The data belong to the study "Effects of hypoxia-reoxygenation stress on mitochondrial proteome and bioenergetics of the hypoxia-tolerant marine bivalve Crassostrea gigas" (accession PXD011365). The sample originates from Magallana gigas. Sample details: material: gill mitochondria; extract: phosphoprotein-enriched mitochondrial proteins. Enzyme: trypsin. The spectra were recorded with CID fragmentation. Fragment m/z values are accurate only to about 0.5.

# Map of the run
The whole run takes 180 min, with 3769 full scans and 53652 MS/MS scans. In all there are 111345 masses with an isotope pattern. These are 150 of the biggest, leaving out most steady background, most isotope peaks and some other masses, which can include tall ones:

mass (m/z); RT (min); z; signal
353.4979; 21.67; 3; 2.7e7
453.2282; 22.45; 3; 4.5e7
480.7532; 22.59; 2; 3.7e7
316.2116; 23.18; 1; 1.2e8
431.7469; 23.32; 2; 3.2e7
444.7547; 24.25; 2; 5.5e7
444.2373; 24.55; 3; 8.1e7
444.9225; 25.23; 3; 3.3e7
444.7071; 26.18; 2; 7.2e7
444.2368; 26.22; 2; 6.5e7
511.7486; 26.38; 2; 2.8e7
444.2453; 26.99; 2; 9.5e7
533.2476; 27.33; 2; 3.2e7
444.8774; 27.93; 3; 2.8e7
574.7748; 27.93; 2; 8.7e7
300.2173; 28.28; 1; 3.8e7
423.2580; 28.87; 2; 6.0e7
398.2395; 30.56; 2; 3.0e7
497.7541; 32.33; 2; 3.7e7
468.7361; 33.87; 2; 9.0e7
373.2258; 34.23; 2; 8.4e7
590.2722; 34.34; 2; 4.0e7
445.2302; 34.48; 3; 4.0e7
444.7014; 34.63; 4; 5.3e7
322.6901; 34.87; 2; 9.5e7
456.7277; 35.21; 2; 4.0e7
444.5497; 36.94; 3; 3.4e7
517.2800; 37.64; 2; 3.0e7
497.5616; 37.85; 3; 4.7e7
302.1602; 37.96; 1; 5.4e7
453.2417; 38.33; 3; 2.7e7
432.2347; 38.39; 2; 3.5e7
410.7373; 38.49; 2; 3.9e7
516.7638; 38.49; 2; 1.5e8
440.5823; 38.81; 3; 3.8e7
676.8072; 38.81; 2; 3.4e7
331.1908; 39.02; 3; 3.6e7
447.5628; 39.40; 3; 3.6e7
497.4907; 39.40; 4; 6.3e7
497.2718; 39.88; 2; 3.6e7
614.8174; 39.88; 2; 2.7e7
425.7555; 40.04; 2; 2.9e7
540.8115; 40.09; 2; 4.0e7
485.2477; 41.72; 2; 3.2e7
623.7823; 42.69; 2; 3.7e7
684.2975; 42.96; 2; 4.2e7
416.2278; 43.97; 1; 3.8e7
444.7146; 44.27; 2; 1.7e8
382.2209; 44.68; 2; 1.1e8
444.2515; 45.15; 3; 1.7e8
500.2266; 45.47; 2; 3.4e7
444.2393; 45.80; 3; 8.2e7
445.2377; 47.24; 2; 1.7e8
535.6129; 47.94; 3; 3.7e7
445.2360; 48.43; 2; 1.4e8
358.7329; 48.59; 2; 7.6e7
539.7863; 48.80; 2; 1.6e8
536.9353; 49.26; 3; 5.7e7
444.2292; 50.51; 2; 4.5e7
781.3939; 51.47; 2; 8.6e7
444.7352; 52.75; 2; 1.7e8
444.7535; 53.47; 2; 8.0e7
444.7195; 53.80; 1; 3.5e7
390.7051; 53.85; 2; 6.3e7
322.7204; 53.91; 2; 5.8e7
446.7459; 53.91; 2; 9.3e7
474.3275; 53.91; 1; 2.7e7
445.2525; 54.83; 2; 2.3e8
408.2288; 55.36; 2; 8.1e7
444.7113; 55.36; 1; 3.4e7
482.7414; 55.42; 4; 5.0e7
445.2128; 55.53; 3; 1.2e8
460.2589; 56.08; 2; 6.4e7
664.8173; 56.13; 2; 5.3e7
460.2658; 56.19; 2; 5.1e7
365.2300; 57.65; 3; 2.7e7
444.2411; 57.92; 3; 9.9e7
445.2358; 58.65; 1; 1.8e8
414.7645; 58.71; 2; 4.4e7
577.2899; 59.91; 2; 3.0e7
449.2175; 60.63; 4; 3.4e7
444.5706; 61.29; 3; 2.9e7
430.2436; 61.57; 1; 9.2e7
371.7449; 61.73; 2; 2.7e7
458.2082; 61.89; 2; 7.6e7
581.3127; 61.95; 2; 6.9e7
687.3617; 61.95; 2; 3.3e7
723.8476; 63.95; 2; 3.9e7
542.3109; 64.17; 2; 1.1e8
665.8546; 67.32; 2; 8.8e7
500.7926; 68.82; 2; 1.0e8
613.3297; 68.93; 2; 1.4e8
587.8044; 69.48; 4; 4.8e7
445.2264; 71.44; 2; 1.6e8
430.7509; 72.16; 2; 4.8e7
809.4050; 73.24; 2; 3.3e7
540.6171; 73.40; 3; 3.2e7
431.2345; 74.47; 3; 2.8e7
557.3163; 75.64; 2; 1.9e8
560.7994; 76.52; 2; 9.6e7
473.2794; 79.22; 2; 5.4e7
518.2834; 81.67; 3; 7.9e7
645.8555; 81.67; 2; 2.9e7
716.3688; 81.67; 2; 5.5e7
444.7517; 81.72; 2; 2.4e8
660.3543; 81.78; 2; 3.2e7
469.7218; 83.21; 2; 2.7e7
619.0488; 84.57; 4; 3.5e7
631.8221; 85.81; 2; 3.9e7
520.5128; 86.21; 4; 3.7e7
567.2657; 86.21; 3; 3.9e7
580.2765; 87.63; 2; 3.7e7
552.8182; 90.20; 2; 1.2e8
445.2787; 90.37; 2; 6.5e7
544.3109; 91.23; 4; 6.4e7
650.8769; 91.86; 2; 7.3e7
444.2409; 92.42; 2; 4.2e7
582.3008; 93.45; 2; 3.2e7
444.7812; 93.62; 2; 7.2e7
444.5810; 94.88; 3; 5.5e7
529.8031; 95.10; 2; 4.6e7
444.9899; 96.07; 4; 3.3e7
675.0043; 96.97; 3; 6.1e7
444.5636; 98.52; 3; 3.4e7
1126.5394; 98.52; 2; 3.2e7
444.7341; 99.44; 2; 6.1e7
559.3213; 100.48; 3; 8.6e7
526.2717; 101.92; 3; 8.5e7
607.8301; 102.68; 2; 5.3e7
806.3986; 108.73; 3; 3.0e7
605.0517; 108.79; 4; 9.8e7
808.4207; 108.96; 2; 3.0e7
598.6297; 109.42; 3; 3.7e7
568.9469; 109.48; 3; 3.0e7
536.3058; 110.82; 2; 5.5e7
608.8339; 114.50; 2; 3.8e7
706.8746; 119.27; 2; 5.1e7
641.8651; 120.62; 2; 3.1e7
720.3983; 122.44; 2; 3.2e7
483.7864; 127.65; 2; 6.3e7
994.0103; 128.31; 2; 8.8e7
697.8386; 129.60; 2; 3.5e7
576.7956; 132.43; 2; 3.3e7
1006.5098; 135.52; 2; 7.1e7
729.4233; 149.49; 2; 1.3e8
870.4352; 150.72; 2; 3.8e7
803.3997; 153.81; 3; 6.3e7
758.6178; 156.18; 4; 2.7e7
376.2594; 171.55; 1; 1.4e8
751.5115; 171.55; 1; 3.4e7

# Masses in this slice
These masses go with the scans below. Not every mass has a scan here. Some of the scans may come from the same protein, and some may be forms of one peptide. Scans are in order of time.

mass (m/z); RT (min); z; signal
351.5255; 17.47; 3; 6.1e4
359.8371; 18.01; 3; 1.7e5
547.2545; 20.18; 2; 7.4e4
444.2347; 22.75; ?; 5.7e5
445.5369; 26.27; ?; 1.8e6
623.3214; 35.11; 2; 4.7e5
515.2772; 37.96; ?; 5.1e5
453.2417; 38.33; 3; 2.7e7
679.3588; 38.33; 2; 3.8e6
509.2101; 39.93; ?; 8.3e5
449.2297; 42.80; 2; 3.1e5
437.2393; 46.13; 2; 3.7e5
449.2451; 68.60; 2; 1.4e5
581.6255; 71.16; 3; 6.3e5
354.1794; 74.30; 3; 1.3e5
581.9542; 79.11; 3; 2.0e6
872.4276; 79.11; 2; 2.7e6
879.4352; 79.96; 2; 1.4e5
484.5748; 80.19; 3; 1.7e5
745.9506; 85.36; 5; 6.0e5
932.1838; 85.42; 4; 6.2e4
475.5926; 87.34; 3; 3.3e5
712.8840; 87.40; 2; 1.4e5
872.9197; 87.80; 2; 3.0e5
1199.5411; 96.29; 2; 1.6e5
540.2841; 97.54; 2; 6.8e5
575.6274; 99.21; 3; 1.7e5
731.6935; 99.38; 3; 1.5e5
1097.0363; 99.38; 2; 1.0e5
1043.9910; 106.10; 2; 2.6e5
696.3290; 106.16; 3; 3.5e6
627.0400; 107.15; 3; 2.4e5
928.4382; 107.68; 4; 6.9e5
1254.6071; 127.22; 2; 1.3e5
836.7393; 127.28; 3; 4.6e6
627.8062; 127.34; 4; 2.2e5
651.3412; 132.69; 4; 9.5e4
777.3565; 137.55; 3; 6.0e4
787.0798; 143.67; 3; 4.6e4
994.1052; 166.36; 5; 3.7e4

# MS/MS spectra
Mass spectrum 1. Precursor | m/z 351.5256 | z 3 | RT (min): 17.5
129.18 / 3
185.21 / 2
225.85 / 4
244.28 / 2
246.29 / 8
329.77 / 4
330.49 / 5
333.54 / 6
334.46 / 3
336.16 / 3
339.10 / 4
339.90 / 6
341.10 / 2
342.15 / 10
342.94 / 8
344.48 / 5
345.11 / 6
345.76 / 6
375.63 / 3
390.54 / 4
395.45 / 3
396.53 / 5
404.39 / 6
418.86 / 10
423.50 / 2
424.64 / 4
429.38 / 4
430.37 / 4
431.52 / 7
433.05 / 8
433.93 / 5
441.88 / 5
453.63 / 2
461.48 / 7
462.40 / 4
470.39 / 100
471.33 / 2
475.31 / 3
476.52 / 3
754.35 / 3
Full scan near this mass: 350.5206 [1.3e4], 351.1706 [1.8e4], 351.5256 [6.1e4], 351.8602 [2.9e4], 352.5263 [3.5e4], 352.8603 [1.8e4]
Ion assignments:
* 246.29 = y2 +VK
* 754.35 = y6
* 441.88 = y7++ +K
* 470.39 = y8++ +G
* 339.90 = b6++
* 404.39 = b7++ +E
* 129.18 = y1-H2O
* 433.05 = y7-H2O++
Sequence: LGKYESEVK
Posterior probability: 0.99
Protein: Golgi membrane protein 1 (CGI_10021343, K1R065, Magallana gigas)

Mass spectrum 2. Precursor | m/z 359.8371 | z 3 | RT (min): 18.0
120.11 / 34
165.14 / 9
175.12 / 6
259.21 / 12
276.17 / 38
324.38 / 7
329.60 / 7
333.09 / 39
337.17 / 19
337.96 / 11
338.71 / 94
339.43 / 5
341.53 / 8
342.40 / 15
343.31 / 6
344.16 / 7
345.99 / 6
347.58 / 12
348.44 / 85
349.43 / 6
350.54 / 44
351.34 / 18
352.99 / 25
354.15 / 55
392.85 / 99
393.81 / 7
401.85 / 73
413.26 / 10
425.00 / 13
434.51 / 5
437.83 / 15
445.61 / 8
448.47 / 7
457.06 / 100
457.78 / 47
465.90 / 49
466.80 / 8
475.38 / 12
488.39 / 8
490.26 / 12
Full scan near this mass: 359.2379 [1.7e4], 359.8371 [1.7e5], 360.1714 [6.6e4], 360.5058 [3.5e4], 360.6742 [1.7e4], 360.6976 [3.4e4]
Ion assignments:
* 413.26 = y3 +HEK
* 337.17 = y5++ +LM[Oxidation]
* 465.90 = y7++ +QE
* 333.09 = b5++
* 259.21 = b2-NH3 or y2-NH3
* 276.17 = y2 or b2
* 401.85 = y6++ or b6++
* 354.15 = prec-H2O+++
* 120.11 = immonium F
Sequence: FQELM[Oxidation]HEK
Posterior probability: 0.80
Lower-ranked matches: something unlisted - 0.20
Protein: NIPSNAP domain-containing protein (A0A8W8KDJ3, Magallana gigas), if the peptide is right

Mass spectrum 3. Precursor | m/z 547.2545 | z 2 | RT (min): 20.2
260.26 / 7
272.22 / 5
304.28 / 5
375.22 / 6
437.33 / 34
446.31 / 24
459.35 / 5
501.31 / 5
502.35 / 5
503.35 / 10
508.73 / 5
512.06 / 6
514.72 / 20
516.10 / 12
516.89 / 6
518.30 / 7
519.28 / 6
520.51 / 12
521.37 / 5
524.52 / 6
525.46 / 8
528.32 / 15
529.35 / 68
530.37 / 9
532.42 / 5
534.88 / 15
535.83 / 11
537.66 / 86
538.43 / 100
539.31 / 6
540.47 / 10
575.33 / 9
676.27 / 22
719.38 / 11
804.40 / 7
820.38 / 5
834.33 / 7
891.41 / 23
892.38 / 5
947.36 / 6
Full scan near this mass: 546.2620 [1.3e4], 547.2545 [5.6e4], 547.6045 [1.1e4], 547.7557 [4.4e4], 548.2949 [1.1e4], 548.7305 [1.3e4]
Ion assignments:
* 260.26 = y2 +IK
* 375.22 = y3 +D
* 446.31 = y4 +A
* 575.33 = y5 +E
* 676.27 = y6 +T
* 804.40 = y7 +Q
* 891.41 = y8 +S
* 719.38 = b7
* 834.33 = b8 +D
* 947.36 = b9 +I
* 437.33 = y8-H2O++
* 272.22 = b3-H2O
* 501.31 = b5-H2O
* 538.43 = prec-H2O++
* 892.38 = y8 M+1
Sequence: DSSQTEADIK
Posterior probability: 0.99
Protein: Epidermal growth factor receptor substrate 15-like 1 (CGI_10006360, K1PN15, Magallana gigas)

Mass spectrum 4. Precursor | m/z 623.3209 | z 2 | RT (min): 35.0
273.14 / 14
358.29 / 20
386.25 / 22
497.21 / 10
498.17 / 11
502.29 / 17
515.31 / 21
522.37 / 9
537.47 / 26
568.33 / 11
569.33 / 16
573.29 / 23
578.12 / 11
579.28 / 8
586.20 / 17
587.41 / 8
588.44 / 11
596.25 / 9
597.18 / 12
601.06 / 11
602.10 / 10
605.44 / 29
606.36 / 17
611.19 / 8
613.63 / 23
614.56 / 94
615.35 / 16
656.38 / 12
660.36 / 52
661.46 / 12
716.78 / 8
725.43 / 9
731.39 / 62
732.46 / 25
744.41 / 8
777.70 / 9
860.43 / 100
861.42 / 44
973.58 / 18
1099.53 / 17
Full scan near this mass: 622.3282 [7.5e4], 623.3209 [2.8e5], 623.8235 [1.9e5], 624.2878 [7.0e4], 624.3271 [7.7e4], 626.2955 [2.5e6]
Ion assignments:
* 502.29 = y4
* 573.29 = y5 +A
* 660.36 = y6 +S
* 731.39 = y7 +A
* 860.43 = y8 +E
* 973.58 = y9 +I
* 273.14 = b3 +TGN
* 386.25 = b4 +I
* 515.31 = b5 +E
* 586.20 = b6 +A
* 744.41 = b8 +SA
* 1099.53 = b11 +NQI
* 497.21 = b5-H2O
* 498.17 = b5-NH3
* 568.33 = b6-H2O
* 569.33 = b6-NH3
* 656.38 = b7-NH3
* 358.29 = a4
* 614.56 = prec-H2O++
* 661.46 = y6 M+1
* 732.46 = y7 M+1
* 861.42 = y8 M+1
Sequence: TGNIEASANQIK
Posterior probability: 0.90
Protein: Uncharacterized protein (CGI_10003224, K1QJH7, Magallana gigas)

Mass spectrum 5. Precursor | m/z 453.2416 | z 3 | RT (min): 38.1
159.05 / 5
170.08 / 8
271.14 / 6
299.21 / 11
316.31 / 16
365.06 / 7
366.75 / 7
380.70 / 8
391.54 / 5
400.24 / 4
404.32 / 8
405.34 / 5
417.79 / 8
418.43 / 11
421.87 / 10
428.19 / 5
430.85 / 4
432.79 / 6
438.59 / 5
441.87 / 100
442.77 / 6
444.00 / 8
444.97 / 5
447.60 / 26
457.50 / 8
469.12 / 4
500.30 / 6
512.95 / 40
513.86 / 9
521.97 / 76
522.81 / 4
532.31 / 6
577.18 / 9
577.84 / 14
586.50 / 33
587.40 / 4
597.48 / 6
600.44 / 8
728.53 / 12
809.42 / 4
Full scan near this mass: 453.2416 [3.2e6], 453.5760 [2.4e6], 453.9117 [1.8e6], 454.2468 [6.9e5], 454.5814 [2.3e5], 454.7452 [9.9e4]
Ion assignments:
* 404.32 = y4
* 532.31 = y5 +Q
* 728.53 = y7 +PV
* 365.06 = y7++
* 457.50 = y9++ +GK
* 521.97 = y10++ +E
* 586.50 = y11++ +E
* 512.95 = y10-H2O++
* 299.21 = b2-NH3 or y9-H2O+++
* 316.31 = y6++ or b2
* 447.60 = prec-H2O+++
Sequence: WEEGKPVQGSLK
Posterior probability: 0.99
Protein: ATP synthase subunit epsilon, mitochondrial (A0A8W8LH83, Magallana gigas)

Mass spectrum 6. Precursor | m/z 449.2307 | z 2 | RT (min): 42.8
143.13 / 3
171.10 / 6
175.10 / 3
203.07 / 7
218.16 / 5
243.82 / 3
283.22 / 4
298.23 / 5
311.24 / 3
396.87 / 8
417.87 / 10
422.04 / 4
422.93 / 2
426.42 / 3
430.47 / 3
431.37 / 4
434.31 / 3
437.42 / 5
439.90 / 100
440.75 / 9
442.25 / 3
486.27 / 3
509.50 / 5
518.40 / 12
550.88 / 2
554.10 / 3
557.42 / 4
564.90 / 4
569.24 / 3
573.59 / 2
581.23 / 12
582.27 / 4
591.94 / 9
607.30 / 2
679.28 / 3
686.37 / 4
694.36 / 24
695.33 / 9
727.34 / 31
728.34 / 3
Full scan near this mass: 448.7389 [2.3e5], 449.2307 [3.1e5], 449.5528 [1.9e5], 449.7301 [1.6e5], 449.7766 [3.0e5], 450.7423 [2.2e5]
Ion assignments:
* 569.24 = y5
* 727.34 = y7 +SA
* 171.10 = b2 +AV
* 607.30 = b6
* 694.36 = b7 +S
* 311.24 = b4-H2O
* 143.13 = a2
* 439.90 = prec-H2O++
* 695.33 = b7 M+1
* 728.34 = y7 M+1
Sequence: AVSAFMSGK
Posterior probability: 0.90
Protein: Hydroxysteroid dehydrogenase-like protein 2 (CGI_10023479, K1QC27, Magallana gigas)

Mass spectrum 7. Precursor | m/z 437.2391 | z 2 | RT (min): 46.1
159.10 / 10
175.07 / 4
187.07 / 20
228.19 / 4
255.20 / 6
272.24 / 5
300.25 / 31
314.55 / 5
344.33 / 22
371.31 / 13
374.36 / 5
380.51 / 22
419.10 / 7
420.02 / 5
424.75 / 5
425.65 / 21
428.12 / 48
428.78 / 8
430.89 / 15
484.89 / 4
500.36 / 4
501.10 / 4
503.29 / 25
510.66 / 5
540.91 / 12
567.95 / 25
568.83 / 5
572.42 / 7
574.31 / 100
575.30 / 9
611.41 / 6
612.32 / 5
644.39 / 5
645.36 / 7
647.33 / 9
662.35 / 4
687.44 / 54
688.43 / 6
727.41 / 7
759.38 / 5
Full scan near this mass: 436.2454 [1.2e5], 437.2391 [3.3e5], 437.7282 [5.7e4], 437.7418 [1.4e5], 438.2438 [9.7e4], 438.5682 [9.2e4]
Ion assignments:
* 374.36 = y4
* 503.29 = y5 +E
* 574.31 = y6 +A
* 687.44 = y7 +L
* 344.33 = y7++
* 187.07 = b2 +DA
* 300.25 = b3 +L
* 371.31 = b4 +A
* 500.36 = b5 +E
* 727.41 = b8 +AGV
* 228.19 = y2-H2O
* 159.10 = a2
* 272.24 = a3
* 428.12 = prec-H2O++
* 575.30 = y6 M+1
* 688.43 = y7 M+1
Sequence: DALAEAGVK
Posterior probability: 0.95
Protein: Golgi membrane protein 1 (CGI_10021343, K1R065, Magallana gigas)

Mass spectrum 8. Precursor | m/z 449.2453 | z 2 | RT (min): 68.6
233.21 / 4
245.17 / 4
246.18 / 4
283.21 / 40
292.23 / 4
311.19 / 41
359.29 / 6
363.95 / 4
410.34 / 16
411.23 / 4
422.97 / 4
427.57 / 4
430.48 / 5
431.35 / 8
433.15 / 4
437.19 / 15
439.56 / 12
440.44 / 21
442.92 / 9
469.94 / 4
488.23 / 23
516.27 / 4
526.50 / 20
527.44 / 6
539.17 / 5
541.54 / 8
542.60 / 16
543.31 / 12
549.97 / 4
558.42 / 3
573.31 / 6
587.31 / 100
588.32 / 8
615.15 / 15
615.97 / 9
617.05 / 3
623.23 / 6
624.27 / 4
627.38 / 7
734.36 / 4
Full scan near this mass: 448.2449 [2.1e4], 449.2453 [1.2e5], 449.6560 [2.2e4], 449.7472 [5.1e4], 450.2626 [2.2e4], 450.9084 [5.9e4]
Ion assignments:
* 246.18 = y2 +AR
* 359.29 = y3 +I
* 488.23 = y4 +E
* 587.31 = y5 +V
* 734.36 = y6 +F
* 311.19 = b2 +YF
* 410.34 = b3 +V
* 539.17 = b4 +E
* 283.21 = a2
* 440.44 = prec-H2O++
* 411.23 = b3 M+1
* 588.32 = y5 M+1
Sequence: YFVEIAR
Posterior probability: 0.99
Protein: Uncharacterized protein (CGI_10003224, K1QJH7, Magallana gigas)

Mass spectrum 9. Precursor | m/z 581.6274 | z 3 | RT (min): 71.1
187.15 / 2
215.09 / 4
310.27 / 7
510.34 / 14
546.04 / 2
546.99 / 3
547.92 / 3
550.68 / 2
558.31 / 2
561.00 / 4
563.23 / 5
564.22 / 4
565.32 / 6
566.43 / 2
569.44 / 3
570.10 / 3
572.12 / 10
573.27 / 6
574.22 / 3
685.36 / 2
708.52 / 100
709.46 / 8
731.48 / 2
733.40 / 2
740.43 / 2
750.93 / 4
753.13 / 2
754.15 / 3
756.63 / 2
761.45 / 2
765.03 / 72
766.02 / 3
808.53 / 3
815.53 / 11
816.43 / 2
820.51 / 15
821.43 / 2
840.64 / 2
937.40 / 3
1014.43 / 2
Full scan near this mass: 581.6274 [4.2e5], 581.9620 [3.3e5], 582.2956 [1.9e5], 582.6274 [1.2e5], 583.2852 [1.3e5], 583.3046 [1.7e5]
Ion assignments:
* 761.45 = y8
* 547.92 = y11++ +LGY
* 708.52 = y14++ +PSH
* 765.03 = y15++ +I
* 510.34 = y15+++
* 815.53 = y16++ +T
* 215.09 = b2 +LT
* 572.12 = y6-NH3
* 310.27 = b3-H2O
* 187.15 = a2
Sequence: LTIPSHLGYGDQGAGEK
Posterior probability: 0.90
Protein: peptidylprolyl isomerase (CGI_10005346, K1PUI4, Magallana gigas)

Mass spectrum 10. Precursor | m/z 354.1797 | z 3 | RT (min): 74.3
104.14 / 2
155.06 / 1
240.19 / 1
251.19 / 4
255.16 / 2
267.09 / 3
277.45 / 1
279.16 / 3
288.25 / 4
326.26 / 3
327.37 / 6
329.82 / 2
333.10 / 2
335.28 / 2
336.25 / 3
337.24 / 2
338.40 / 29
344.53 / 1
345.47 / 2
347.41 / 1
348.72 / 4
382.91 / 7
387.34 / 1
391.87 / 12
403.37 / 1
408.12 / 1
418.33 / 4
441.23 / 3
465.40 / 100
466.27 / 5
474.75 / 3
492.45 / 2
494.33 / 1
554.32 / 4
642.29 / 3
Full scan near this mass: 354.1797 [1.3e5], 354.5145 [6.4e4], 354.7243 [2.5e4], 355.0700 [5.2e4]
Ion assignments:
* 288.25 = y2 +LR
* 327.37 = y5++ +IHD
* 391.87 = y6++ +E
* 465.40 = y7++ +F
* 279.16 = b2 +MF
* 251.19 = a2
Sequence: MFEIHDLR
Posterior probability: 0.99
Protein: Uncharacterized protein (CGI_10017507, K1Q6I8, Magallana gigas)

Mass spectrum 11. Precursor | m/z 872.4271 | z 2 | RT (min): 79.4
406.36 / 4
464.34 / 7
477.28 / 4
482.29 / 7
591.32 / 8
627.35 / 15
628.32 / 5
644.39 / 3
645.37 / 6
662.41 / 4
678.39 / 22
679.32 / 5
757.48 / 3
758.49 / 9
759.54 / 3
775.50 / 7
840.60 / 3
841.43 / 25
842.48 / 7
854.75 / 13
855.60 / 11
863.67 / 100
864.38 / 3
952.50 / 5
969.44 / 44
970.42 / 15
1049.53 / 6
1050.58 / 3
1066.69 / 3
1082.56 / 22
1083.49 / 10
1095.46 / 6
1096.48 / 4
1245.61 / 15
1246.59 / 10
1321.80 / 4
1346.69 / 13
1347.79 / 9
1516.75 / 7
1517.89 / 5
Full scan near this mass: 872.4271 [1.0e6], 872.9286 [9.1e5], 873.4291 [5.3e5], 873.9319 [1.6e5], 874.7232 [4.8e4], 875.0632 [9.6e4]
Ion assignments:
* 406.36 = y3 +C[Carbamidomethyl]AR
* 477.28 = y4 +A
* 591.32 = y5 +N
* 678.39 = y6 +S
* 841.43 = y7 +Y
* 969.44 = y8 +Q
* 1082.56 = y9 +I
* 1245.61 = y10 +Y
* 1346.69 = y11 +T
* 1516.75 = y13 +GL
* 662.41 = b6
* 775.50 = b7 +I
* 1066.69 = b9 +QY
* 952.50 = y8-NH3
* 482.29 = b5-NH3
* 644.39 = b6-H2O
* 645.37 = b6-NH3
* 757.48 = b7-H2O
* 758.49 = b7-NH3
* 1049.53 = b9-NH3
* 1321.80 = b12-NH3
* 863.67 = prec-H2O++
* 679.32 = y6 M+1
* 759.54 = b7-NH3 M+1
* 842.48 = y7 M+1
* 970.42 = y8 M+1
* 1050.58 = b9-NH3 M+1
* 1083.49 = y9 M+1
* 1246.59 = y10 M+1
* 1347.79 = y11 M+1
* 1517.89 = y13 M+1
Sequence: QVGLTYIQYSNAC[Carbamidomethyl]AR
Posterior probability: 0.99
Protein: ATP synthase subunit epsilon, mitochondrial (A0A8W8LH83, Magallana gigas)

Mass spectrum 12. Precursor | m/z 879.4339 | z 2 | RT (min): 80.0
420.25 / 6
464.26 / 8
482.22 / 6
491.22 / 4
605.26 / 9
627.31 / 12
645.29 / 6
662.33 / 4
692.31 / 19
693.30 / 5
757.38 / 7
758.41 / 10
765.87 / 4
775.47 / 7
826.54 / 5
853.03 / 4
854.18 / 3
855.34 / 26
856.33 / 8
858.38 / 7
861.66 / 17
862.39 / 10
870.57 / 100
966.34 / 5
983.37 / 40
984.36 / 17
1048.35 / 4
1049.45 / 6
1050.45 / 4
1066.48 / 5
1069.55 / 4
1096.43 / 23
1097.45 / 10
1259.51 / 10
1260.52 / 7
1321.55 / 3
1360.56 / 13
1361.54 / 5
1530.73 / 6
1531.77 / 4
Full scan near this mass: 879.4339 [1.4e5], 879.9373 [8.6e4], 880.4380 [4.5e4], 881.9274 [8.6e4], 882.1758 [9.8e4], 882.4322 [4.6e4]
Against scan 11, this peptide measures about 14.01 Da heavier. Shared peaks include scan 11's b6, b7 and b9. Shifted by that mass: scan 11's y3 to 420.25, y4 to 491.22, y5 to 605.26, y6 to 692.31, y7 to 855.34.
Ion assignments:
* 420.25 = y3 +C[Propionamide]AR
* 491.22 = y4 +A
* 605.26 = y5 +N
* 692.31 = y6 +S
* 855.34 = y7 +Y
* 983.37 = y8 +Q
* 1096.43 = y9 +I
* 1259.51 = y10 +Y
* 1360.56 = y11 +T
* 1530.73 = y13 +GL
* 765.87 = y13++
* 662.33 = b6
* 775.47 = b7 +I
* 1066.48 = b9 +QY
* 966.34 = y8-NH3
* 482.22 = b5-NH3
* 645.29 = b6-NH3
* 757.38 = b7-H2O
* 758.41 = b7-NH3
* 1049.45 = b9-NH3
* 1321.55 = b12-NH3
* 870.57 = prec-H2O++
* 693.30 = y6 M+1
* 856.33 = y7 M+1
* 984.36 = y8 M+1
* 1050.45 = b9-NH3 M+1
* 1097.45 = y9 M+1
* 1260.52 = y10 M+1
* 1361.54 = y11 M+1
* 1531.77 = y13 M+1
Sequence: QVGLTYIQYSNAC[Propionamide]AR
Posterior probability: 0.70
Lower-ranked matches: something unlisted - 0.30
Protein: ATP synthase subunit epsilon, mitochondrial (A0A8W8LH83, Magallana gigas), if the peptide is right

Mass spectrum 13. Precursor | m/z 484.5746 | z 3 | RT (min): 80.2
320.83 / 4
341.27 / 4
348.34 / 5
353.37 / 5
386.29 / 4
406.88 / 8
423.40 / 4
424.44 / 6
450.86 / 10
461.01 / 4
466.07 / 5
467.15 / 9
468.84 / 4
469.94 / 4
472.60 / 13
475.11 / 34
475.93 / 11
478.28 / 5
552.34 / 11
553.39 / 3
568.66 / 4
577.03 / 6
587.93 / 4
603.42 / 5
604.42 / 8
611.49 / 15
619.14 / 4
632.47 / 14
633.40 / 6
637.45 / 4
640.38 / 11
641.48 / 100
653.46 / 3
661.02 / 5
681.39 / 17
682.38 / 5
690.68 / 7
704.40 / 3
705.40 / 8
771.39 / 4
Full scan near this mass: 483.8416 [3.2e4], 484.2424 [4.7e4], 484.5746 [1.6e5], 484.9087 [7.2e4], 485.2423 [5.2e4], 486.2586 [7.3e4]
Ion assignments:
* 423.40 = y3 +YLK
* 552.34 = y4 +E
* 681.39 = y5 +E
* 406.88 = y6++ +M
* 641.48 = y10++
* 640.38 = b6
* 320.83 = b6++
* 771.39 = b7 +M
* 386.29 = b7++
* 450.86 = b8++ +E
* 653.46 = b11++ +EYL
* 632.47 = y10-H2O++
* 553.39 = y4 M+1
* 682.38 = y5 M+1
Sequence: AVKPEDMEEYLK
Posterior probability: 0.99
Protein: NIPSNAP domain-containing protein (A0A8W8KDJ3, Magallana gigas)

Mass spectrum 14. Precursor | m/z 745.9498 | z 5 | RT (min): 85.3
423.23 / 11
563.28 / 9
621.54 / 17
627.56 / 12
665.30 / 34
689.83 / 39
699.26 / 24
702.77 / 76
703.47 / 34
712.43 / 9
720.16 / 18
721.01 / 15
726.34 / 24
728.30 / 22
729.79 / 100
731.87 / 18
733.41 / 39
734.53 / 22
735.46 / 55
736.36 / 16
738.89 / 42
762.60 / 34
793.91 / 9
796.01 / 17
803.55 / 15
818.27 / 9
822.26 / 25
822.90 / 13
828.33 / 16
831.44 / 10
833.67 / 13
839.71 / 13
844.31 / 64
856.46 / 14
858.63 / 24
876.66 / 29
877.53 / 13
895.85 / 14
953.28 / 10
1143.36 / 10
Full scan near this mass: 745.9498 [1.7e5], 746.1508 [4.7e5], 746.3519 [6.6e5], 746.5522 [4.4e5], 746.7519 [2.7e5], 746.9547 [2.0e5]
Ion assignments:
* 423.23 = y3 +YLK
* 828.33 = y6 +M[Oxidation]EE
* 627.56 = y15+++
* 665.30 = y16+++ +I
* 1143.36 = y18++ +YE
* 762.60 = y18+++
* 833.67 = y20+++ +NV
* 856.46 = b8
* 858.63 = b15-H2O++
* 876.66 = y14++ or y21+++
Sequence: ESHSSQLSDKENVYEIQFHAVKPEDM[Oxidation]EEYLK
Posterior probability: 0.90
Protein: NIPSNAP domain-containing protein (A0A8W8KDJ3, Magallana gigas)

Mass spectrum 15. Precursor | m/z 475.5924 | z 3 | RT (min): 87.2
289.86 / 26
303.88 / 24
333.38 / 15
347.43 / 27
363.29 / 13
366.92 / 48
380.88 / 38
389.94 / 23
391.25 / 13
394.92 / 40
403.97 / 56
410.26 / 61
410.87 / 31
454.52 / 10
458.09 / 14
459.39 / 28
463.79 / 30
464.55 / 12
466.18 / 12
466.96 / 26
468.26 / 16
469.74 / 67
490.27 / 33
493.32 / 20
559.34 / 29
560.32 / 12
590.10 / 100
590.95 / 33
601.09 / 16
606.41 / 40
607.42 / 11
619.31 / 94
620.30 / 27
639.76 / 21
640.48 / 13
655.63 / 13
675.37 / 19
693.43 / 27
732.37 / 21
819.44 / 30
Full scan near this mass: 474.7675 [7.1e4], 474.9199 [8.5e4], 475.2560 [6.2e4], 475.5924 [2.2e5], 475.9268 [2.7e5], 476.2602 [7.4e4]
Ion assignments:
* 490.27 = y4
* 619.31 = y5 +E
* 732.37 = y6 +L
* 366.92 = y6++
* 819.44 = y7 +S
* 410.26 = y7++
* 466.96 = y8++ +L
* 493.32 = b4
* 606.41 = b5 +L
* 303.88 = b5++
* 693.43 = b6 +S
* 347.43 = b6++
* 403.97 = b7++ +L
* 468.26 = b8++ +E
* 639.76 = b11++ +DVE
* 675.37 = b6-H2O
* 394.92 = b7-H2O++
* 459.39 = b8-H2O++
* 469.74 = prec-H2O+++
* 607.42 = b5 M+1
* 620.30 = y5 M+1
Sequence: LHEILSLEDVEK
Posterior probability: 0.99
Protein: Charged multivesicular body protein 6 (A0A8W8MJJ7, Magallana gigas)

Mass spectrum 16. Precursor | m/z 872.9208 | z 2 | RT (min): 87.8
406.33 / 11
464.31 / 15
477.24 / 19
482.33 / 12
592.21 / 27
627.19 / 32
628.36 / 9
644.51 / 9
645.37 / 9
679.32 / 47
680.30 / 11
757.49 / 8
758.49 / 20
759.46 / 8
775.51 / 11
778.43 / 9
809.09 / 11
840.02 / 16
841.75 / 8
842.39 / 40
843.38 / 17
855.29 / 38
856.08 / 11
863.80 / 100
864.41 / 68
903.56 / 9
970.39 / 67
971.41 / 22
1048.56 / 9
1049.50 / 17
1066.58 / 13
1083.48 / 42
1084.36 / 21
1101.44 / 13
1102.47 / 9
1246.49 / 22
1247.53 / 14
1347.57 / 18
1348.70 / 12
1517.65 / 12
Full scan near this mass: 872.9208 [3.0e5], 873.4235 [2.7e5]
Compared with scan 11, this peptide measures about 0.99 Da heavier. Recurring here: scan 11's b7, b9, y3 and y4.
Ion assignments:
* 406.33 = y3 +C[Carbamidomethyl]AR
* 477.24 = y4 +A
* 592.21 = y5 +N[Deamidated]
* 679.32 = y6 +S
* 842.39 = y7 +Y
* 970.39 = y8 +Q
* 1083.48 = y9 +I
* 1246.49 = y10 +Y
* 1347.57 = y11 +T
* 1517.65 = y13 +GL
* 809.09 = y14++ +V
* 775.51 = b7
* 903.56 = b8 +Q
* 1066.58 = b9 +Y
* 482.33 = b5-NH3
* 645.37 = b6-NH3
* 757.49 = b7-H2O
* 758.49 = b7-NH3
* 1048.56 = b9-H2O
* 1049.50 = b9-NH3
* 863.80 = prec-H2O++
* 680.30 = y6 M+1
* 843.38 = y7 M+1
* 971.41 = y8 M+1
* 1084.36 = y9 M+1
* 1247.53 = y10 M+1
* 1348.70 = y11 M+1
Sequence: QVGLTYIQYSN[Deamidated]AC[Carbamidomethyl]AR
Posterior probability: 0.98
Protein: ATP synthase subunit epsilon, mitochondrial (A0A8W8LH83, Magallana gigas)

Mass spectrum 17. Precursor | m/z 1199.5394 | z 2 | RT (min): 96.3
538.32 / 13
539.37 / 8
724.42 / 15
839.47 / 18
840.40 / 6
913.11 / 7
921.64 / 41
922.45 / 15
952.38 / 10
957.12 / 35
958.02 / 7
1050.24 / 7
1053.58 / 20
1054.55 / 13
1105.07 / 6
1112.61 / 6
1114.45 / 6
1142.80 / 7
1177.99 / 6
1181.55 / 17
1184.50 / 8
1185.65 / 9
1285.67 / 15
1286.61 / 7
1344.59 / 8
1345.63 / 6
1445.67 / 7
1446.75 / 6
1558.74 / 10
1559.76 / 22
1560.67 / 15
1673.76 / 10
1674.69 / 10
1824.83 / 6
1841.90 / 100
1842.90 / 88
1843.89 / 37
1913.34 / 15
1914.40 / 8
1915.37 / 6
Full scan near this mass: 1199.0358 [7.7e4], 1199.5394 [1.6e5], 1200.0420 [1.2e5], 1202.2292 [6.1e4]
Ion assignments:
* 724.42 = y6
* 839.47 = y7 +D
* 1053.58 = y9 +TL
* 1184.50 = y10 +M
* 1285.67 = y11 +T
* 1559.76 = y13 +NC[Carbamidomethyl]
* 1841.90 = y17
* 921.64 = y17++
* 957.12 = y18++ +A
* 1050.24 = y20++ +GE
* 1142.80 = y22++ +GQ
* 1112.61 = b12
* 1344.59 = b14 +TM
* 1558.74 = b16 +TL
* 1673.76 = b17 +D
* 1824.83 = y17-NH3
* 1105.07 = y21-H2O++
* 538.32 = b6-H2O
* 1185.65 = a13
* 952.38 = y8 or b11
* 840.40 = y7 M+1
* 1054.55 = y9 M+1
* 1286.61 = y11 M+1
* 1345.63 = b14 M+1
* 1560.67 = y13 M+1
* 1674.69 = b17 M+1
* 1842.90 = y17 M+1
Sequence: LGQGEAPGGANC[Carbamidomethyl]TMTLDSEDFVK as its M+1 isotope
Posterior probability: 0.95
Protein: Hydroxysteroid dehydrogenase-like protein 2 (CGI_10023479, K1QC27, Magallana gigas)

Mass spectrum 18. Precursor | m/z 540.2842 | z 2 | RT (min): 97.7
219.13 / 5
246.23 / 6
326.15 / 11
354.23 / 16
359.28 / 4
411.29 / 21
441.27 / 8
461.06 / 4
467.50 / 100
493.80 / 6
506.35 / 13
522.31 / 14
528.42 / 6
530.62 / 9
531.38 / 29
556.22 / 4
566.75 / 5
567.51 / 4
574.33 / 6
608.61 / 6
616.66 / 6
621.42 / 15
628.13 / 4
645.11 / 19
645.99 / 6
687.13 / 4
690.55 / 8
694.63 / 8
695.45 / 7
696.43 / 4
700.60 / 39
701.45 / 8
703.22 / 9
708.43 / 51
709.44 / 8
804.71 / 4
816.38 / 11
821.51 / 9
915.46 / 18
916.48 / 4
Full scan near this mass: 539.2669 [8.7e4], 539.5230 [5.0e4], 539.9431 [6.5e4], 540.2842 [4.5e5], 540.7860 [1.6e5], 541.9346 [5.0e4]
Ion assignments:
* 246.23 = y2 +VK
* 359.28 = y3 +I
* 506.35 = y4 +F
* 621.42 = y5 +D
* 708.43 = y6 +S
* 821.51 = y7 +I
* 411.29 = y7++
* 574.33 = b5
* 690.55 = y6-H2O
* 354.23 = b3-H2O
* 441.27 = b4-H2O
* 556.22 = b5-H2O
* 816.38 = b7-H2O
* 915.46 = b8-H2O
* 531.38 = prec-H2O++
* 709.44 = y6 M+1
Sequence: EEISDFIVK
Posterior probability: 0.95
Protein: peptidylprolyl isomerase (CGI_10005346, K1PUI4, Magallana gigas)

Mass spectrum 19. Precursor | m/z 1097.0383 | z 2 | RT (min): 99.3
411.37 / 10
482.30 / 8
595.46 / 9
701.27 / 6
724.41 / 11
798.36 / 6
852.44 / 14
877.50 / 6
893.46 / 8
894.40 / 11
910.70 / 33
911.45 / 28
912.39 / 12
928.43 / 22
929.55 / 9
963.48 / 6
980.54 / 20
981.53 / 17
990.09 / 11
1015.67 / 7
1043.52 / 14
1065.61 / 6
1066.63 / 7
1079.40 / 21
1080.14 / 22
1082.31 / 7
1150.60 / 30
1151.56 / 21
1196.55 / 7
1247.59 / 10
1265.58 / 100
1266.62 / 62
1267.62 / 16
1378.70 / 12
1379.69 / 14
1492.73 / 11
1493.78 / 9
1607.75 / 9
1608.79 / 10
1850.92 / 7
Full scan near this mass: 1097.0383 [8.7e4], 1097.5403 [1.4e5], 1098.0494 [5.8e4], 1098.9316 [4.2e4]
Ion assignments:
* 411.37 = y3 +TYK
* 482.30 = y4 +A
* 595.46 = y5 +L
* 724.41 = y6 +E
* 852.44 = y7 +Q
* 980.54 = y8 +Q
* 1150.60 = y10 +GL
* 1265.58 = y11 +N[Deamidated]
* 1378.70 = y12 +L
* 1492.73 = y13 +N
* 1607.75 = y14 +D
* 1850.92 = y16 +NE
* 990.09 = y17++ +Q
* 701.27 = b6
* 928.43 = b8 +NL
* 1043.52 = b9 +N[Deamidated]
* 963.48 = y8-NH3
* 1247.59 = y11-H2O
* 798.36 = b7-NH3
* 911.45 = b8-NH3
* 1196.55 = b11-NH3
* 912.39 = b8-NH3 M+1
* 929.55 = b8 M+1
* 1151.56 = y10 M+1
* 1266.62 = y11 M+1
* 1493.78 = y13 M+1
* 1608.79 = y14 M+1
Sequence: LTQNEDNLN[Deamidated]GLQQELATYK
Posterior probability: 0.98
Protein: Golgi membrane protein 1 (CGI_10021343, K1R065, Magallana gigas)

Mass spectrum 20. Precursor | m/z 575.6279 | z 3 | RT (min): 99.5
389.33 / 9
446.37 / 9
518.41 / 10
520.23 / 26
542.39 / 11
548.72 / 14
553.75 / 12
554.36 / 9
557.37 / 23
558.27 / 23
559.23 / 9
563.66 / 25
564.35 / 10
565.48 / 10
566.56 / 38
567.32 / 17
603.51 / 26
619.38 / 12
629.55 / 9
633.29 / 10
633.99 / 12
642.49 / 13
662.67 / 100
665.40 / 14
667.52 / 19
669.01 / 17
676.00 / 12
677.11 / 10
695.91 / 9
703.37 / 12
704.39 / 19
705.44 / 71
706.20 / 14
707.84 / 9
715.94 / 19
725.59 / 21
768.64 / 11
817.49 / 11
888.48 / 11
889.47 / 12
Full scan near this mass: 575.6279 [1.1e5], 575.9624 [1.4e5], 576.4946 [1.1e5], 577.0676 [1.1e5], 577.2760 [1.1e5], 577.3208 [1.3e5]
Ion assignments:
* 389.33 = y3 +LTR
* 619.38 = y5 +VM
* 629.55 = y11++
* 553.75 = b10++
* 603.51 = b11++ +V
* 669.01 = b12++ +M
* 725.59 = b13++ +L
* 520.23 = y4 or y9++
Sequence: KPEIMSDAAYVMLTR
Posterior probability: 0.90
Protein: Hydroxysteroid dehydrogenase-like protein 2 (CGI_10023479, K1QC27, Magallana gigas)

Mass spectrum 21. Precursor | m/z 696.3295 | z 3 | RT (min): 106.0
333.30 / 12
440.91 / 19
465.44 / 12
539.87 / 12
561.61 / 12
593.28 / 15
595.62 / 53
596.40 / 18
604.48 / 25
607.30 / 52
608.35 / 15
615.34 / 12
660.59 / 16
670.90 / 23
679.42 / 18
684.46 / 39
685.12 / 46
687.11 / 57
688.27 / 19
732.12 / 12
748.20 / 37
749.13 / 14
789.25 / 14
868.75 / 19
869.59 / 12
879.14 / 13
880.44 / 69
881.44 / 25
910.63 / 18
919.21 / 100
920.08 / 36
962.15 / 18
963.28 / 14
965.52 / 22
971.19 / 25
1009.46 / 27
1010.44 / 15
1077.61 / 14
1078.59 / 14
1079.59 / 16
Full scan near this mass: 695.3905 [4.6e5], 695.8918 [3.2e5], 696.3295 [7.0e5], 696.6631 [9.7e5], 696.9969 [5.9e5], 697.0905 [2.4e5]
Ion assignments:
* 333.30 = y2 +WK
* 607.30 = y4 +NC[Carbamidomethyl]
* 880.44 = y6 +WS
* 440.91 = y6++
* 1009.46 = y7 +E
* 670.90 = y10++ +SMI
* 748.20 = y12++ +PG
* 868.75 = y14++ +LK
* 919.21 = y15++ +T
* 465.44 = b4
* 593.28 = b5 +K
* 965.52 = b9
* 1078.59 = b10 +I
* 539.87 = b10++
* 604.48 = b11++ +E
* 971.19 = b16++
* 595.62 = b11-H2O++
* 732.12 = b13-H2O++
* 962.15 = b16-H2O++
* 608.35 = y4 M+1
* 881.44 = y6 M+1
* 1010.44 = y7 M+1
Sequence: SYTLKPGSMIEWSNC[Carbamidomethyl]WK
Posterior probability: 0.99
Protein: NIPSNAP domain-containing protein (A0A8W8KDJ3, Magallana gigas)

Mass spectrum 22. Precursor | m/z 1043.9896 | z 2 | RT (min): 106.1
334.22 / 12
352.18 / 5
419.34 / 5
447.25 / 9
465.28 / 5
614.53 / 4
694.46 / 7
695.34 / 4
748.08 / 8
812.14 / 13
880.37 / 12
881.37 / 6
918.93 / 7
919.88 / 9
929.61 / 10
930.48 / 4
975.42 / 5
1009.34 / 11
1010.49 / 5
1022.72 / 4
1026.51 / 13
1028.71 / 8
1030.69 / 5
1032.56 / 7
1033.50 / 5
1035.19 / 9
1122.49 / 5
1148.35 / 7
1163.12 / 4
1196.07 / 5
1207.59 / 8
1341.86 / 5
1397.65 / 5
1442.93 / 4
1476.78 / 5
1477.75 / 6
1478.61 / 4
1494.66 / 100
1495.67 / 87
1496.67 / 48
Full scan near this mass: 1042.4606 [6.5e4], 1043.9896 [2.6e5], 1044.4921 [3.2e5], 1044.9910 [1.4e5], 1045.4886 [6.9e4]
The same neutral mass as scan 21, at another charge and at about the same time. Shared peaks include that scan's b4, y6, y7, y12++ and y15++.
Ion assignments:
* 694.46 = y5
* 880.37 = y6 +W
* 1009.34 = y7 +E
* 1122.49 = y8 +I
* 1397.65 = y11 +GSM
* 1494.66 = y12 +P
* 748.08 = y12++
* 812.14 = y13++ +K
* 918.93 = y15++ +TL
* 352.18 = b3 +SYT
* 465.28 = b4 +L
* 1207.59 = b11
* 1476.78 = y12-H2O
* 1477.75 = y12-NH3
* 334.22 = b3-H2O
* 447.25 = b4-H2O
* 1035.19 = prec-H2O++
* 881.37 = y6 M+1
* 1010.49 = y7 M+1
* 1478.61 = y12-NH3 M+1
* 1495.67 = y12 M+1
Sequence: SYTLKPGSMIEWSNC[Carbamidomethyl]WK
Posterior probability: 0.99
Protein: NIPSNAP domain-containing protein (A0A8W8KDJ3, Magallana gigas)

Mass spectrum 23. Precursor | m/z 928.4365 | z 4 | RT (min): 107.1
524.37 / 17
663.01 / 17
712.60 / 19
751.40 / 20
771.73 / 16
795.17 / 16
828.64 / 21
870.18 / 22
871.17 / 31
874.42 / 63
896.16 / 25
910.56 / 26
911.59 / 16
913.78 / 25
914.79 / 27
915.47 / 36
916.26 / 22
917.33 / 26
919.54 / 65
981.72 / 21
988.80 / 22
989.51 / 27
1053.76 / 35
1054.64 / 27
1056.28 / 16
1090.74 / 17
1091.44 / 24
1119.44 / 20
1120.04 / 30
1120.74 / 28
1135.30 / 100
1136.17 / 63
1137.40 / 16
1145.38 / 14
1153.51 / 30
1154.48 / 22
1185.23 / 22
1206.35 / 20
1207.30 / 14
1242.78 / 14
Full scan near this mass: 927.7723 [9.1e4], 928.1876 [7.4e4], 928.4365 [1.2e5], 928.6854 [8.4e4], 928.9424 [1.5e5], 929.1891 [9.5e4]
Ion assignments:
* 1056.28 = y8
* 1153.51 = y9 +P
* 1053.76 = y17++
* 1135.30 = y18++ +Y
* 871.17 = y21+++ +ENV
* 795.17 = y13++ or y6-NH3
* 1090.74 = y27+++ or b28-H2O+++
* 1154.48 = y9 M+1
Sequence: ESHSSQLSDKENVYEIQFHAVKPEDMEEYLK as its M+1 isotope
Posterior probability: 0.45
Lower-ranked matches: ESHSSQLSDKENVYEIQ[Deamidated]FHAVKPEDMEEYLK - 0.20; ESHSSQLSDKEN[Deamidated]VYEIQFHAVKPEDMEEYLK - 0.10; something unlisted - 0.25
Protein: NIPSNAP domain-containing protein (A0A8W8KDJ3, Magallana gigas), if the peptide is right

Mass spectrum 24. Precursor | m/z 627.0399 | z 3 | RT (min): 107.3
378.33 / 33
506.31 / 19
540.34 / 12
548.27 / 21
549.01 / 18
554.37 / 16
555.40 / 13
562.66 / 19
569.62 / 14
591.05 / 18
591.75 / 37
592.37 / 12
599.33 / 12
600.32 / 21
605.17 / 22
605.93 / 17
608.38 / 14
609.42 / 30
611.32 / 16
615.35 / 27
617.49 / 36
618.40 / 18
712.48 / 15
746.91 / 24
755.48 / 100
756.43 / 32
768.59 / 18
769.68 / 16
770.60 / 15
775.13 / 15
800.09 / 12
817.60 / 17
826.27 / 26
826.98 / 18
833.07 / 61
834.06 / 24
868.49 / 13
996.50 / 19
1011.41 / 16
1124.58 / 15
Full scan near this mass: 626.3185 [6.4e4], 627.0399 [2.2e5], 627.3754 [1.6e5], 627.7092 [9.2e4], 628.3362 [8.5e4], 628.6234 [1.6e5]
Ion assignments:
* 755.48 = y7
* 378.33 = y7++
* 868.49 = y8 +L
* 996.50 = y9 +Q
* 599.33 = y11++ +NS
* 712.48 = y13++ +LI
* 826.98 = y15++ +PM
* 1011.41 = b9
* 506.31 = b9++
* 1124.58 = b10 +L
* 611.32 = b11++ +P
* 756.43 = y7 M+1
Sequence: VKPMLINSQLPIEVLGK
Posterior probability: 0.99
Protein: Epidermal growth factor receptor substrate 15-like 1 (CGI_10006360, K1PN15, Magallana gigas)

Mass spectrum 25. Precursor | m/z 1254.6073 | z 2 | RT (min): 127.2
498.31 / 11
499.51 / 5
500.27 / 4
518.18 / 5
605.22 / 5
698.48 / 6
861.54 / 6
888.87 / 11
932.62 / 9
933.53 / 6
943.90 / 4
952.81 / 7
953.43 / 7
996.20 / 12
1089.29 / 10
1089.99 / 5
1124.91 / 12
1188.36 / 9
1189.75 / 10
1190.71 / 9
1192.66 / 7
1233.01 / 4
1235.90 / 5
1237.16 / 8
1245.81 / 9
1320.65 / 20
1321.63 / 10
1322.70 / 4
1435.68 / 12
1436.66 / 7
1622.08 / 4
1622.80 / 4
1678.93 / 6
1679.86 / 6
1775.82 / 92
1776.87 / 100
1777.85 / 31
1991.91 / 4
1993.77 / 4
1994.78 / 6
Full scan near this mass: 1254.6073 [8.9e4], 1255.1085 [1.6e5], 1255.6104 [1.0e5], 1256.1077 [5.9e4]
Ion assignments:
* 498.31 = y4
* 698.48 = y6 +TV
* 861.54 = y7 +Y
* 932.62 = y8 +A
* 1320.65 = y11 +EC[Carbamidomethyl]V
* 1435.68 = y12 +D
* 1678.93 = y14 +GW
* 1775.82 = y15 +P
* 888.87 = y15++
* 952.81 = y16++ +K
* 996.20 = y17++ +S
* 1089.29 = y18++ +W
* 1124.91 = y19++ +A
* 518.18 = b4
* 605.22 = b5 +S
* 1188.36 = b10
* 1993.77 = b17-NH3
* 1245.81 = prec-H2O++
* 933.53 = y8 M+1
* 1321.63 = y11 M+1
* 1436.66 = y12 M+1
* 1679.86 = y14 M+1
* 1776.87 = y15 M+1
Sequence: EMAWSKPGWDEC[Carbamidomethyl]VAYTVPLIR
Posterior probability: 0.99
Protein: NIPSNAP domain-containing protein (A0A8W8KDJ3, Magallana gigas)

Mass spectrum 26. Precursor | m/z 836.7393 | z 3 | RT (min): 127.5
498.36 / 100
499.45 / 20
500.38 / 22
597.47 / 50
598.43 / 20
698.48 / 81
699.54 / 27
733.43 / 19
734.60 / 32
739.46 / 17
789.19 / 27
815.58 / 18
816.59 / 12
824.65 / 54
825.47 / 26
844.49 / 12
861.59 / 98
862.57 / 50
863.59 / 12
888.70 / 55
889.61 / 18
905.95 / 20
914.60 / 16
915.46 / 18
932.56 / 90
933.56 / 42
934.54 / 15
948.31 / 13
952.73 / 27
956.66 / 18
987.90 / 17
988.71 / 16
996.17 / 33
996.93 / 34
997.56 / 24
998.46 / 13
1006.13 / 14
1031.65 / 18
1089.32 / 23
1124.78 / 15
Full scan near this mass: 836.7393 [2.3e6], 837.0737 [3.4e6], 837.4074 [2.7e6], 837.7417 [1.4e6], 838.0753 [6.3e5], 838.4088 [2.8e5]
The same neutral mass as scan 25, in a different charge state and at about the same time. Recurring here: that scan's y6, y7, y8, y15++, y16++, y17++, y18++ and y19++.
Ion assignments:
* 498.36 = y4
* 597.47 = y5 +V
* 698.48 = y6 +T
* 861.59 = y7 +Y
* 932.56 = y8 +A
* 1031.65 = y9 +V
* 888.70 = y15++
* 952.73 = y16++ +K
* 996.17 = y17++ +S
* 1089.32 = y18++ +W
* 1124.78 = y19++ +A
* 733.43 = b6
* 739.46 = b12++
* 789.19 = b13++ +V
* 824.65 = b14++ +A
* 905.95 = b15++ +Y
* 956.66 = b16++ +T
* 1006.13 = b17++ +V
* 844.49 = y7-NH3
* 914.60 = y8-H2O
* 815.58 = b14-H2O++
* 996.93 = b17-H2O++
* 499.45 = y4 M+1
* 598.43 = y5 M+1
* 699.54 = y6 M+1
* 862.57 = y7 M+1
* 933.56 = y8 M+1
Sequence: EMAWSKPGWDEC[Carbamidomethyl]VAYTVPLIR
Posterior probability: 0.99
Protein: NIPSNAP domain-containing protein (A0A8W8KDJ3, Magallana gigas)

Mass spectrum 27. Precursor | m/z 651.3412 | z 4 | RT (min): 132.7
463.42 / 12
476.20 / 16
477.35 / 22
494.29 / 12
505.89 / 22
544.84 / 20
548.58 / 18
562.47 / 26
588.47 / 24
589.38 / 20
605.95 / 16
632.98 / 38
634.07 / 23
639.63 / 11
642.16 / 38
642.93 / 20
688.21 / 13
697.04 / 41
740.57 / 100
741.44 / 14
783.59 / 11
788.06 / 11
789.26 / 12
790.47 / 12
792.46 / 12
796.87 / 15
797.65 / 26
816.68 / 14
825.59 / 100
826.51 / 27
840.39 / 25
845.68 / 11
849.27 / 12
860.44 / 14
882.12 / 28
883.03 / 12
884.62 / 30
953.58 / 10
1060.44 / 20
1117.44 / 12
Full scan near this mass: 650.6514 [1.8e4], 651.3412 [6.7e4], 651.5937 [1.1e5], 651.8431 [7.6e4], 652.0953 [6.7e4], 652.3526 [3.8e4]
Ion assignments:
* 632.98 = y11++
* 697.04 = y12++ +Q
* 740.57 = y13++ +S
* 825.59 = y15++ +GL
* 882.12 = y16++ +L
* 588.47 = y16+++
* 840.39 = b7
* 953.58 = b8 +L
* 477.35 = b8++
* 505.89 = b9++ +G
* 562.47 = b10++ +L
* 605.95 = b11++ +S
* 860.44 = y7-H2O
Sequence: LNYHQALLGLSQN[Deamidated]GVDILDFKDK
Posterior probability: 0.75
Lower-ranked matches: something unlisted - 0.25
Protein: Golgi membrane protein 1 (CGI_10021343, K1R065, Magallana gigas), if the peptide is right

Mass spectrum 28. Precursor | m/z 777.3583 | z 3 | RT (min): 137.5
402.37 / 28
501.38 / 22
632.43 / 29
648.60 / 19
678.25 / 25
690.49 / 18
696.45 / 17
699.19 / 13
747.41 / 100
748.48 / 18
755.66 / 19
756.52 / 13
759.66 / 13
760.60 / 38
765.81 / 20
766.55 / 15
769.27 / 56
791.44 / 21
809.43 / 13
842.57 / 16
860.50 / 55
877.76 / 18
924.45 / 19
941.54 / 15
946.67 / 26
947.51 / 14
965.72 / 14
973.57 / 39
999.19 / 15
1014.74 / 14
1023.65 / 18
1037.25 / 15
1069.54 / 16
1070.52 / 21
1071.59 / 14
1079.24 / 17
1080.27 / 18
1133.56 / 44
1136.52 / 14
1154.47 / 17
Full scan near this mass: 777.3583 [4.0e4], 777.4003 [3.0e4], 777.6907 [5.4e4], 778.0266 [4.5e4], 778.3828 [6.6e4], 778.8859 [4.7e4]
Ion assignments:
* 747.41 = y6
* 941.54 = y18++
* 877.76 = b18++
* 1069.54 = b21-H2O++
* 924.45 = a9
* 748.48 = y6 M+1
Sequence: TAIYTAAMEMLGGGSEVANQC[Carbamidomethyl]R
Posterior probability: 0.30
Lower-ranked matches: something unlisted - 0.70
Protein: Hydroxysteroid dehydrogenase-like protein 2 (CGI_10023479, K1QC27, Magallana gigas), if the peptide is right

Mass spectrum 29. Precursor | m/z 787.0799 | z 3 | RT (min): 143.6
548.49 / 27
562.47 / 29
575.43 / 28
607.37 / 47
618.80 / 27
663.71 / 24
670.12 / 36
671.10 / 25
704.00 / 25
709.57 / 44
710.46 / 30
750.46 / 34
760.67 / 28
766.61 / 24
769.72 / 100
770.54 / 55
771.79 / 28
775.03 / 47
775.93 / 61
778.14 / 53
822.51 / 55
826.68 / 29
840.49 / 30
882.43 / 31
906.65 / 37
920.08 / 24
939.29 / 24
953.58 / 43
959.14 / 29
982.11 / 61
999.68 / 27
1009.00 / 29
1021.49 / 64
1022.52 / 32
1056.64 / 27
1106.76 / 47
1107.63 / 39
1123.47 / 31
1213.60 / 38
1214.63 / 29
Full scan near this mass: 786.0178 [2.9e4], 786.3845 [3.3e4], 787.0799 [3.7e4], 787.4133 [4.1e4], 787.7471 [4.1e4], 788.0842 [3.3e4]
Ion assignments:
* 750.46 = y6
* 906.65 = y8 +GV
* 1021.49 = y9 +N[Deamidated]
* 575.43 = y10++ +Q
* 618.80 = y11++ +S
* 704.00 = y13++ +GL
* 760.67 = y14++ +L
* 1123.47 = y20++
* 840.49 = b7
* 953.58 = b8 +L
* 562.47 = b10++ +GL
* 670.12 = b12++ +SQ
* 822.51 = b7-H2O
* 1022.52 = y9 M+1
Sequence: LNYHQALLGLSQN[Deamidated]GVDILDFK
Posterior probability: 0.90
Protein: Golgi membrane protein 1 (CGI_10021343, K1R065, Magallana gigas)

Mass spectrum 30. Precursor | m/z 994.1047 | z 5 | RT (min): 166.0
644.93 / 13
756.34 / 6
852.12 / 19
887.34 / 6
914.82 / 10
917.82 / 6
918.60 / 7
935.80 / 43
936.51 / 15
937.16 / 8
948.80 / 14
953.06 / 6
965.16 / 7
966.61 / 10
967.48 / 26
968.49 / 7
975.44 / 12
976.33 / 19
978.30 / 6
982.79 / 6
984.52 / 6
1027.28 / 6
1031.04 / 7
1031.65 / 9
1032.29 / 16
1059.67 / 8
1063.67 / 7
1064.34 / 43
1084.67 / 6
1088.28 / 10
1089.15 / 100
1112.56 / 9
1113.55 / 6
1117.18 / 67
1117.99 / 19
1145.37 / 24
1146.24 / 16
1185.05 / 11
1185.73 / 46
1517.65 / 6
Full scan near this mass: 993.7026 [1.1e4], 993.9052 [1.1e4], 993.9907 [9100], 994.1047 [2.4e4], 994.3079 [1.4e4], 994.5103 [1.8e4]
Ion assignments: nothing assigned
Sequence: unidentified

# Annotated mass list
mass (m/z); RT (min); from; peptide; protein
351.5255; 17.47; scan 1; LGKYESEVK; Golgi membrane protein 1 (K1R065)
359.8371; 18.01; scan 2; FQELM[Oxidation]HEK (uncertain); NIPSNAP domain-containing protein (A0A8W8KDJ3), if the peptide is right
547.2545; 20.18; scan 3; DSSQTEADIK; Epidermal growth factor receptor substrate 15-like 1 (K1PN15)
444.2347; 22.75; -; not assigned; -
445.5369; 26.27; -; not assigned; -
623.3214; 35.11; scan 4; TGNIEASANQIK; Uncharacterized protein (K1QJH7)
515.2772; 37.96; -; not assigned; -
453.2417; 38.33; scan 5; WEEGKPVQGSLK; ATP synthase subunit epsilon, mitochondrial (A0A8W8LH83)
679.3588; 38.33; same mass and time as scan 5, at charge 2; WEEGKPVQGSLK; ATP synthase subunit epsilon, mitochondrial (A0A8W8LH83)
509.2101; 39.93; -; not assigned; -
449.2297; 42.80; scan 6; AVSAFMSGK; Hydroxysteroid dehydrogenase-like protein 2 (K1QC27)
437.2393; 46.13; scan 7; DALAEAGVK; Golgi membrane protein 1 (K1R065)
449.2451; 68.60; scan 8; YFVEIAR; Uncharacterized protein (K1QJH7)
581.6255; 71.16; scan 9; LTIPSHLGYGDQGAGEK; peptidylprolyl isomerase (K1PUI4)
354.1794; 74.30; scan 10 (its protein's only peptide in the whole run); MFEIHDLR; Uncharacterized protein (K1Q6I8) (rests on one peptide)
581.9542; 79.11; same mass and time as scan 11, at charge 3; QVGLTYIQYSNAC[Carbamidomethyl]AR; ATP synthase subunit epsilon, mitochondrial (A0A8W8LH83)
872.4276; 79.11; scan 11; QVGLTYIQYSNAC[Carbamidomethyl]AR; ATP synthase subunit epsilon, mitochondrial (A0A8W8LH83)
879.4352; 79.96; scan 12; QVGLTYIQYSNAC[Propionamide]AR (uncertain); ATP synthase subunit epsilon, mitochondrial (A0A8W8LH83), if the peptide is right
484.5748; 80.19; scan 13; AVKPEDMEEYLK; NIPSNAP domain-containing protein (A0A8W8KDJ3)
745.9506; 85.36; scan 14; ESHSSQLSDKENVYEIQFHAVKPEDM[Oxidation]EEYLK; NIPSNAP domain-containing protein (A0A8W8KDJ3)
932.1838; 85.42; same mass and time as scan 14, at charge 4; ESHSSQLSDKENVYEIQFHAVKPEDM[Oxidation]EEYLK; NIPSNAP domain-containing protein (A0A8W8KDJ3)
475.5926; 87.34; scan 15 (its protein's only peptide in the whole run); LHEILSLEDVEK; Charged multivesicular body protein 6 (A0A8W8MJJ7) (rests on one peptide)
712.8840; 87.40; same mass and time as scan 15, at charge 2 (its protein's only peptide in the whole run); LHEILSLEDVEK; Charged multivesicular body protein 6 (A0A8W8MJJ7) (rests on one peptide)
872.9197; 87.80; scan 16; QVGLTYIQYSN[Deamidated]AC[Carbamidomethyl]AR; ATP synthase subunit epsilon, mitochondrial (A0A8W8LH83)
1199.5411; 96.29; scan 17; LGQGEAPGGANC[Carbamidomethyl]TMTLDSEDFVK as its M+1 isotope; Hydroxysteroid dehydrogenase-like protein 2 (K1QC27)
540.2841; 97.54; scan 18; EEISDFIVK; peptidylprolyl isomerase (K1PUI4)
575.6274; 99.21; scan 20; KPEIMSDAAYVMLTR; Hydroxysteroid dehydrogenase-like protein 2 (K1QC27)
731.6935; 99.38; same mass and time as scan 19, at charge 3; LTQNEDNLN[Deamidated]GLQQELATYK; Golgi membrane protein 1 (K1R065)
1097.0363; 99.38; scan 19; LTQNEDNLN[Deamidated]GLQQELATYK; Golgi membrane protein 1 (K1R065)
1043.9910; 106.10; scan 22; SYTLKPGSMIEWSNC[Carbamidomethyl]WK; NIPSNAP domain-containing protein (A0A8W8KDJ3)
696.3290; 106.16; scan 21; SYTLKPGSMIEWSNC[Carbamidomethyl]WK; NIPSNAP domain-containing protein (A0A8W8KDJ3)
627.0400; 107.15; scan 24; VKPMLINSQLPIEVLGK; Epidermal growth factor receptor substrate 15-like 1 (K1PN15)
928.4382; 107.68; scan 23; ESHSSQLSDKENVYEIQFHAVKPEDMEEYLK as its M+1 isotope (only a guess); NIPSNAP domain-containing protein (A0A8W8KDJ3), if the peptide is right
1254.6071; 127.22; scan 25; EMAWSKPGWDEC[Carbamidomethyl]VAYTVPLIR; NIPSNAP domain-containing protein (A0A8W8KDJ3)
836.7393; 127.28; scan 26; EMAWSKPGWDEC[Carbamidomethyl]VAYTVPLIR; NIPSNAP domain-containing protein (A0A8W8KDJ3)
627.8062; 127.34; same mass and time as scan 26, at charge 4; EMAWSKPGWDEC[Carbamidomethyl]VAYTVPLIR; NIPSNAP domain-containing protein (A0A8W8KDJ3)
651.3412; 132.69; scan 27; LNYHQALLGLSQN[Deamidated]GVDILDFKDK (uncertain); Golgi membrane protein 1 (K1R065), if the peptide is right
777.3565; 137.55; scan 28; TAIYTAAMEMLGGGSEVANQC[Carbamidomethyl]R (only a guess); Hydroxysteroid dehydrogenase-like protein 2 (K1QC27), if the peptide is right
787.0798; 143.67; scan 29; LNYHQALLGLSQN[Deamidated]GVDILDFK; Golgi membrane protein 1 (K1R065)
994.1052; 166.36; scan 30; not assigned; -

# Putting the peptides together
- Scans 1, 7, 19 and 29: 4 peptides of Golgi membrane protein 1 (CGI_10021343, K1R065, Magallana gigas). These scans cover residues 111-129, 132-140, 166-186 and 358-366 of its 488 residues. Scan 27 may belong here too.
- Scans 3 and 24: 2 peptides of Epidermal growth factor receptor substrate 15-like 1 (CGI_10006360, K1PN15, Magallana gigas). These scans cover residues 858-874 and 1104-1113 of its 1437 residues.
- Scans 4 and 8: 2 peptides of Uncharacterized protein (CGI_10003224, K1QJH7, Magallana gigas). These scans cover residues 686-692 and 731-742 of its 898 residues.
- Scans 5, 11 and 16: 2 peptides of ATP synthase subunit epsilon, mitochondrial (A0A8W8LH83, Magallana gigas). These scans cover residues 8-22 and 49-60 of its 66 residues. Scan 12 may belong here too.
- Scans 6, 17 and 20: 3 peptides of Hydroxysteroid dehydrogenase-like protein 2 (CGI_10023479, K1QC27, Magallana gigas). These scans cover residues 235-249, 368-390 and 398-406 of its 431 residues. Scan 28 may belong here too.
- Scans 9 and 18: 2 peptides of peptidylprolyl isomerase (CGI_10005346, K1PUI4, Magallana gigas). These scans cover residues 99-115 and 155-163 of its 243 residues.
- Scans 13, 14, 21, 22, 25 and 26: 4 peptides of NIPSNAP domain-containing protein (A0A8W8KDJ3, Magallana gigas). These scans cover residues 73-103, 202-218 and 261-281 of its 297 residues. Scans 2 and 23 may belong here too.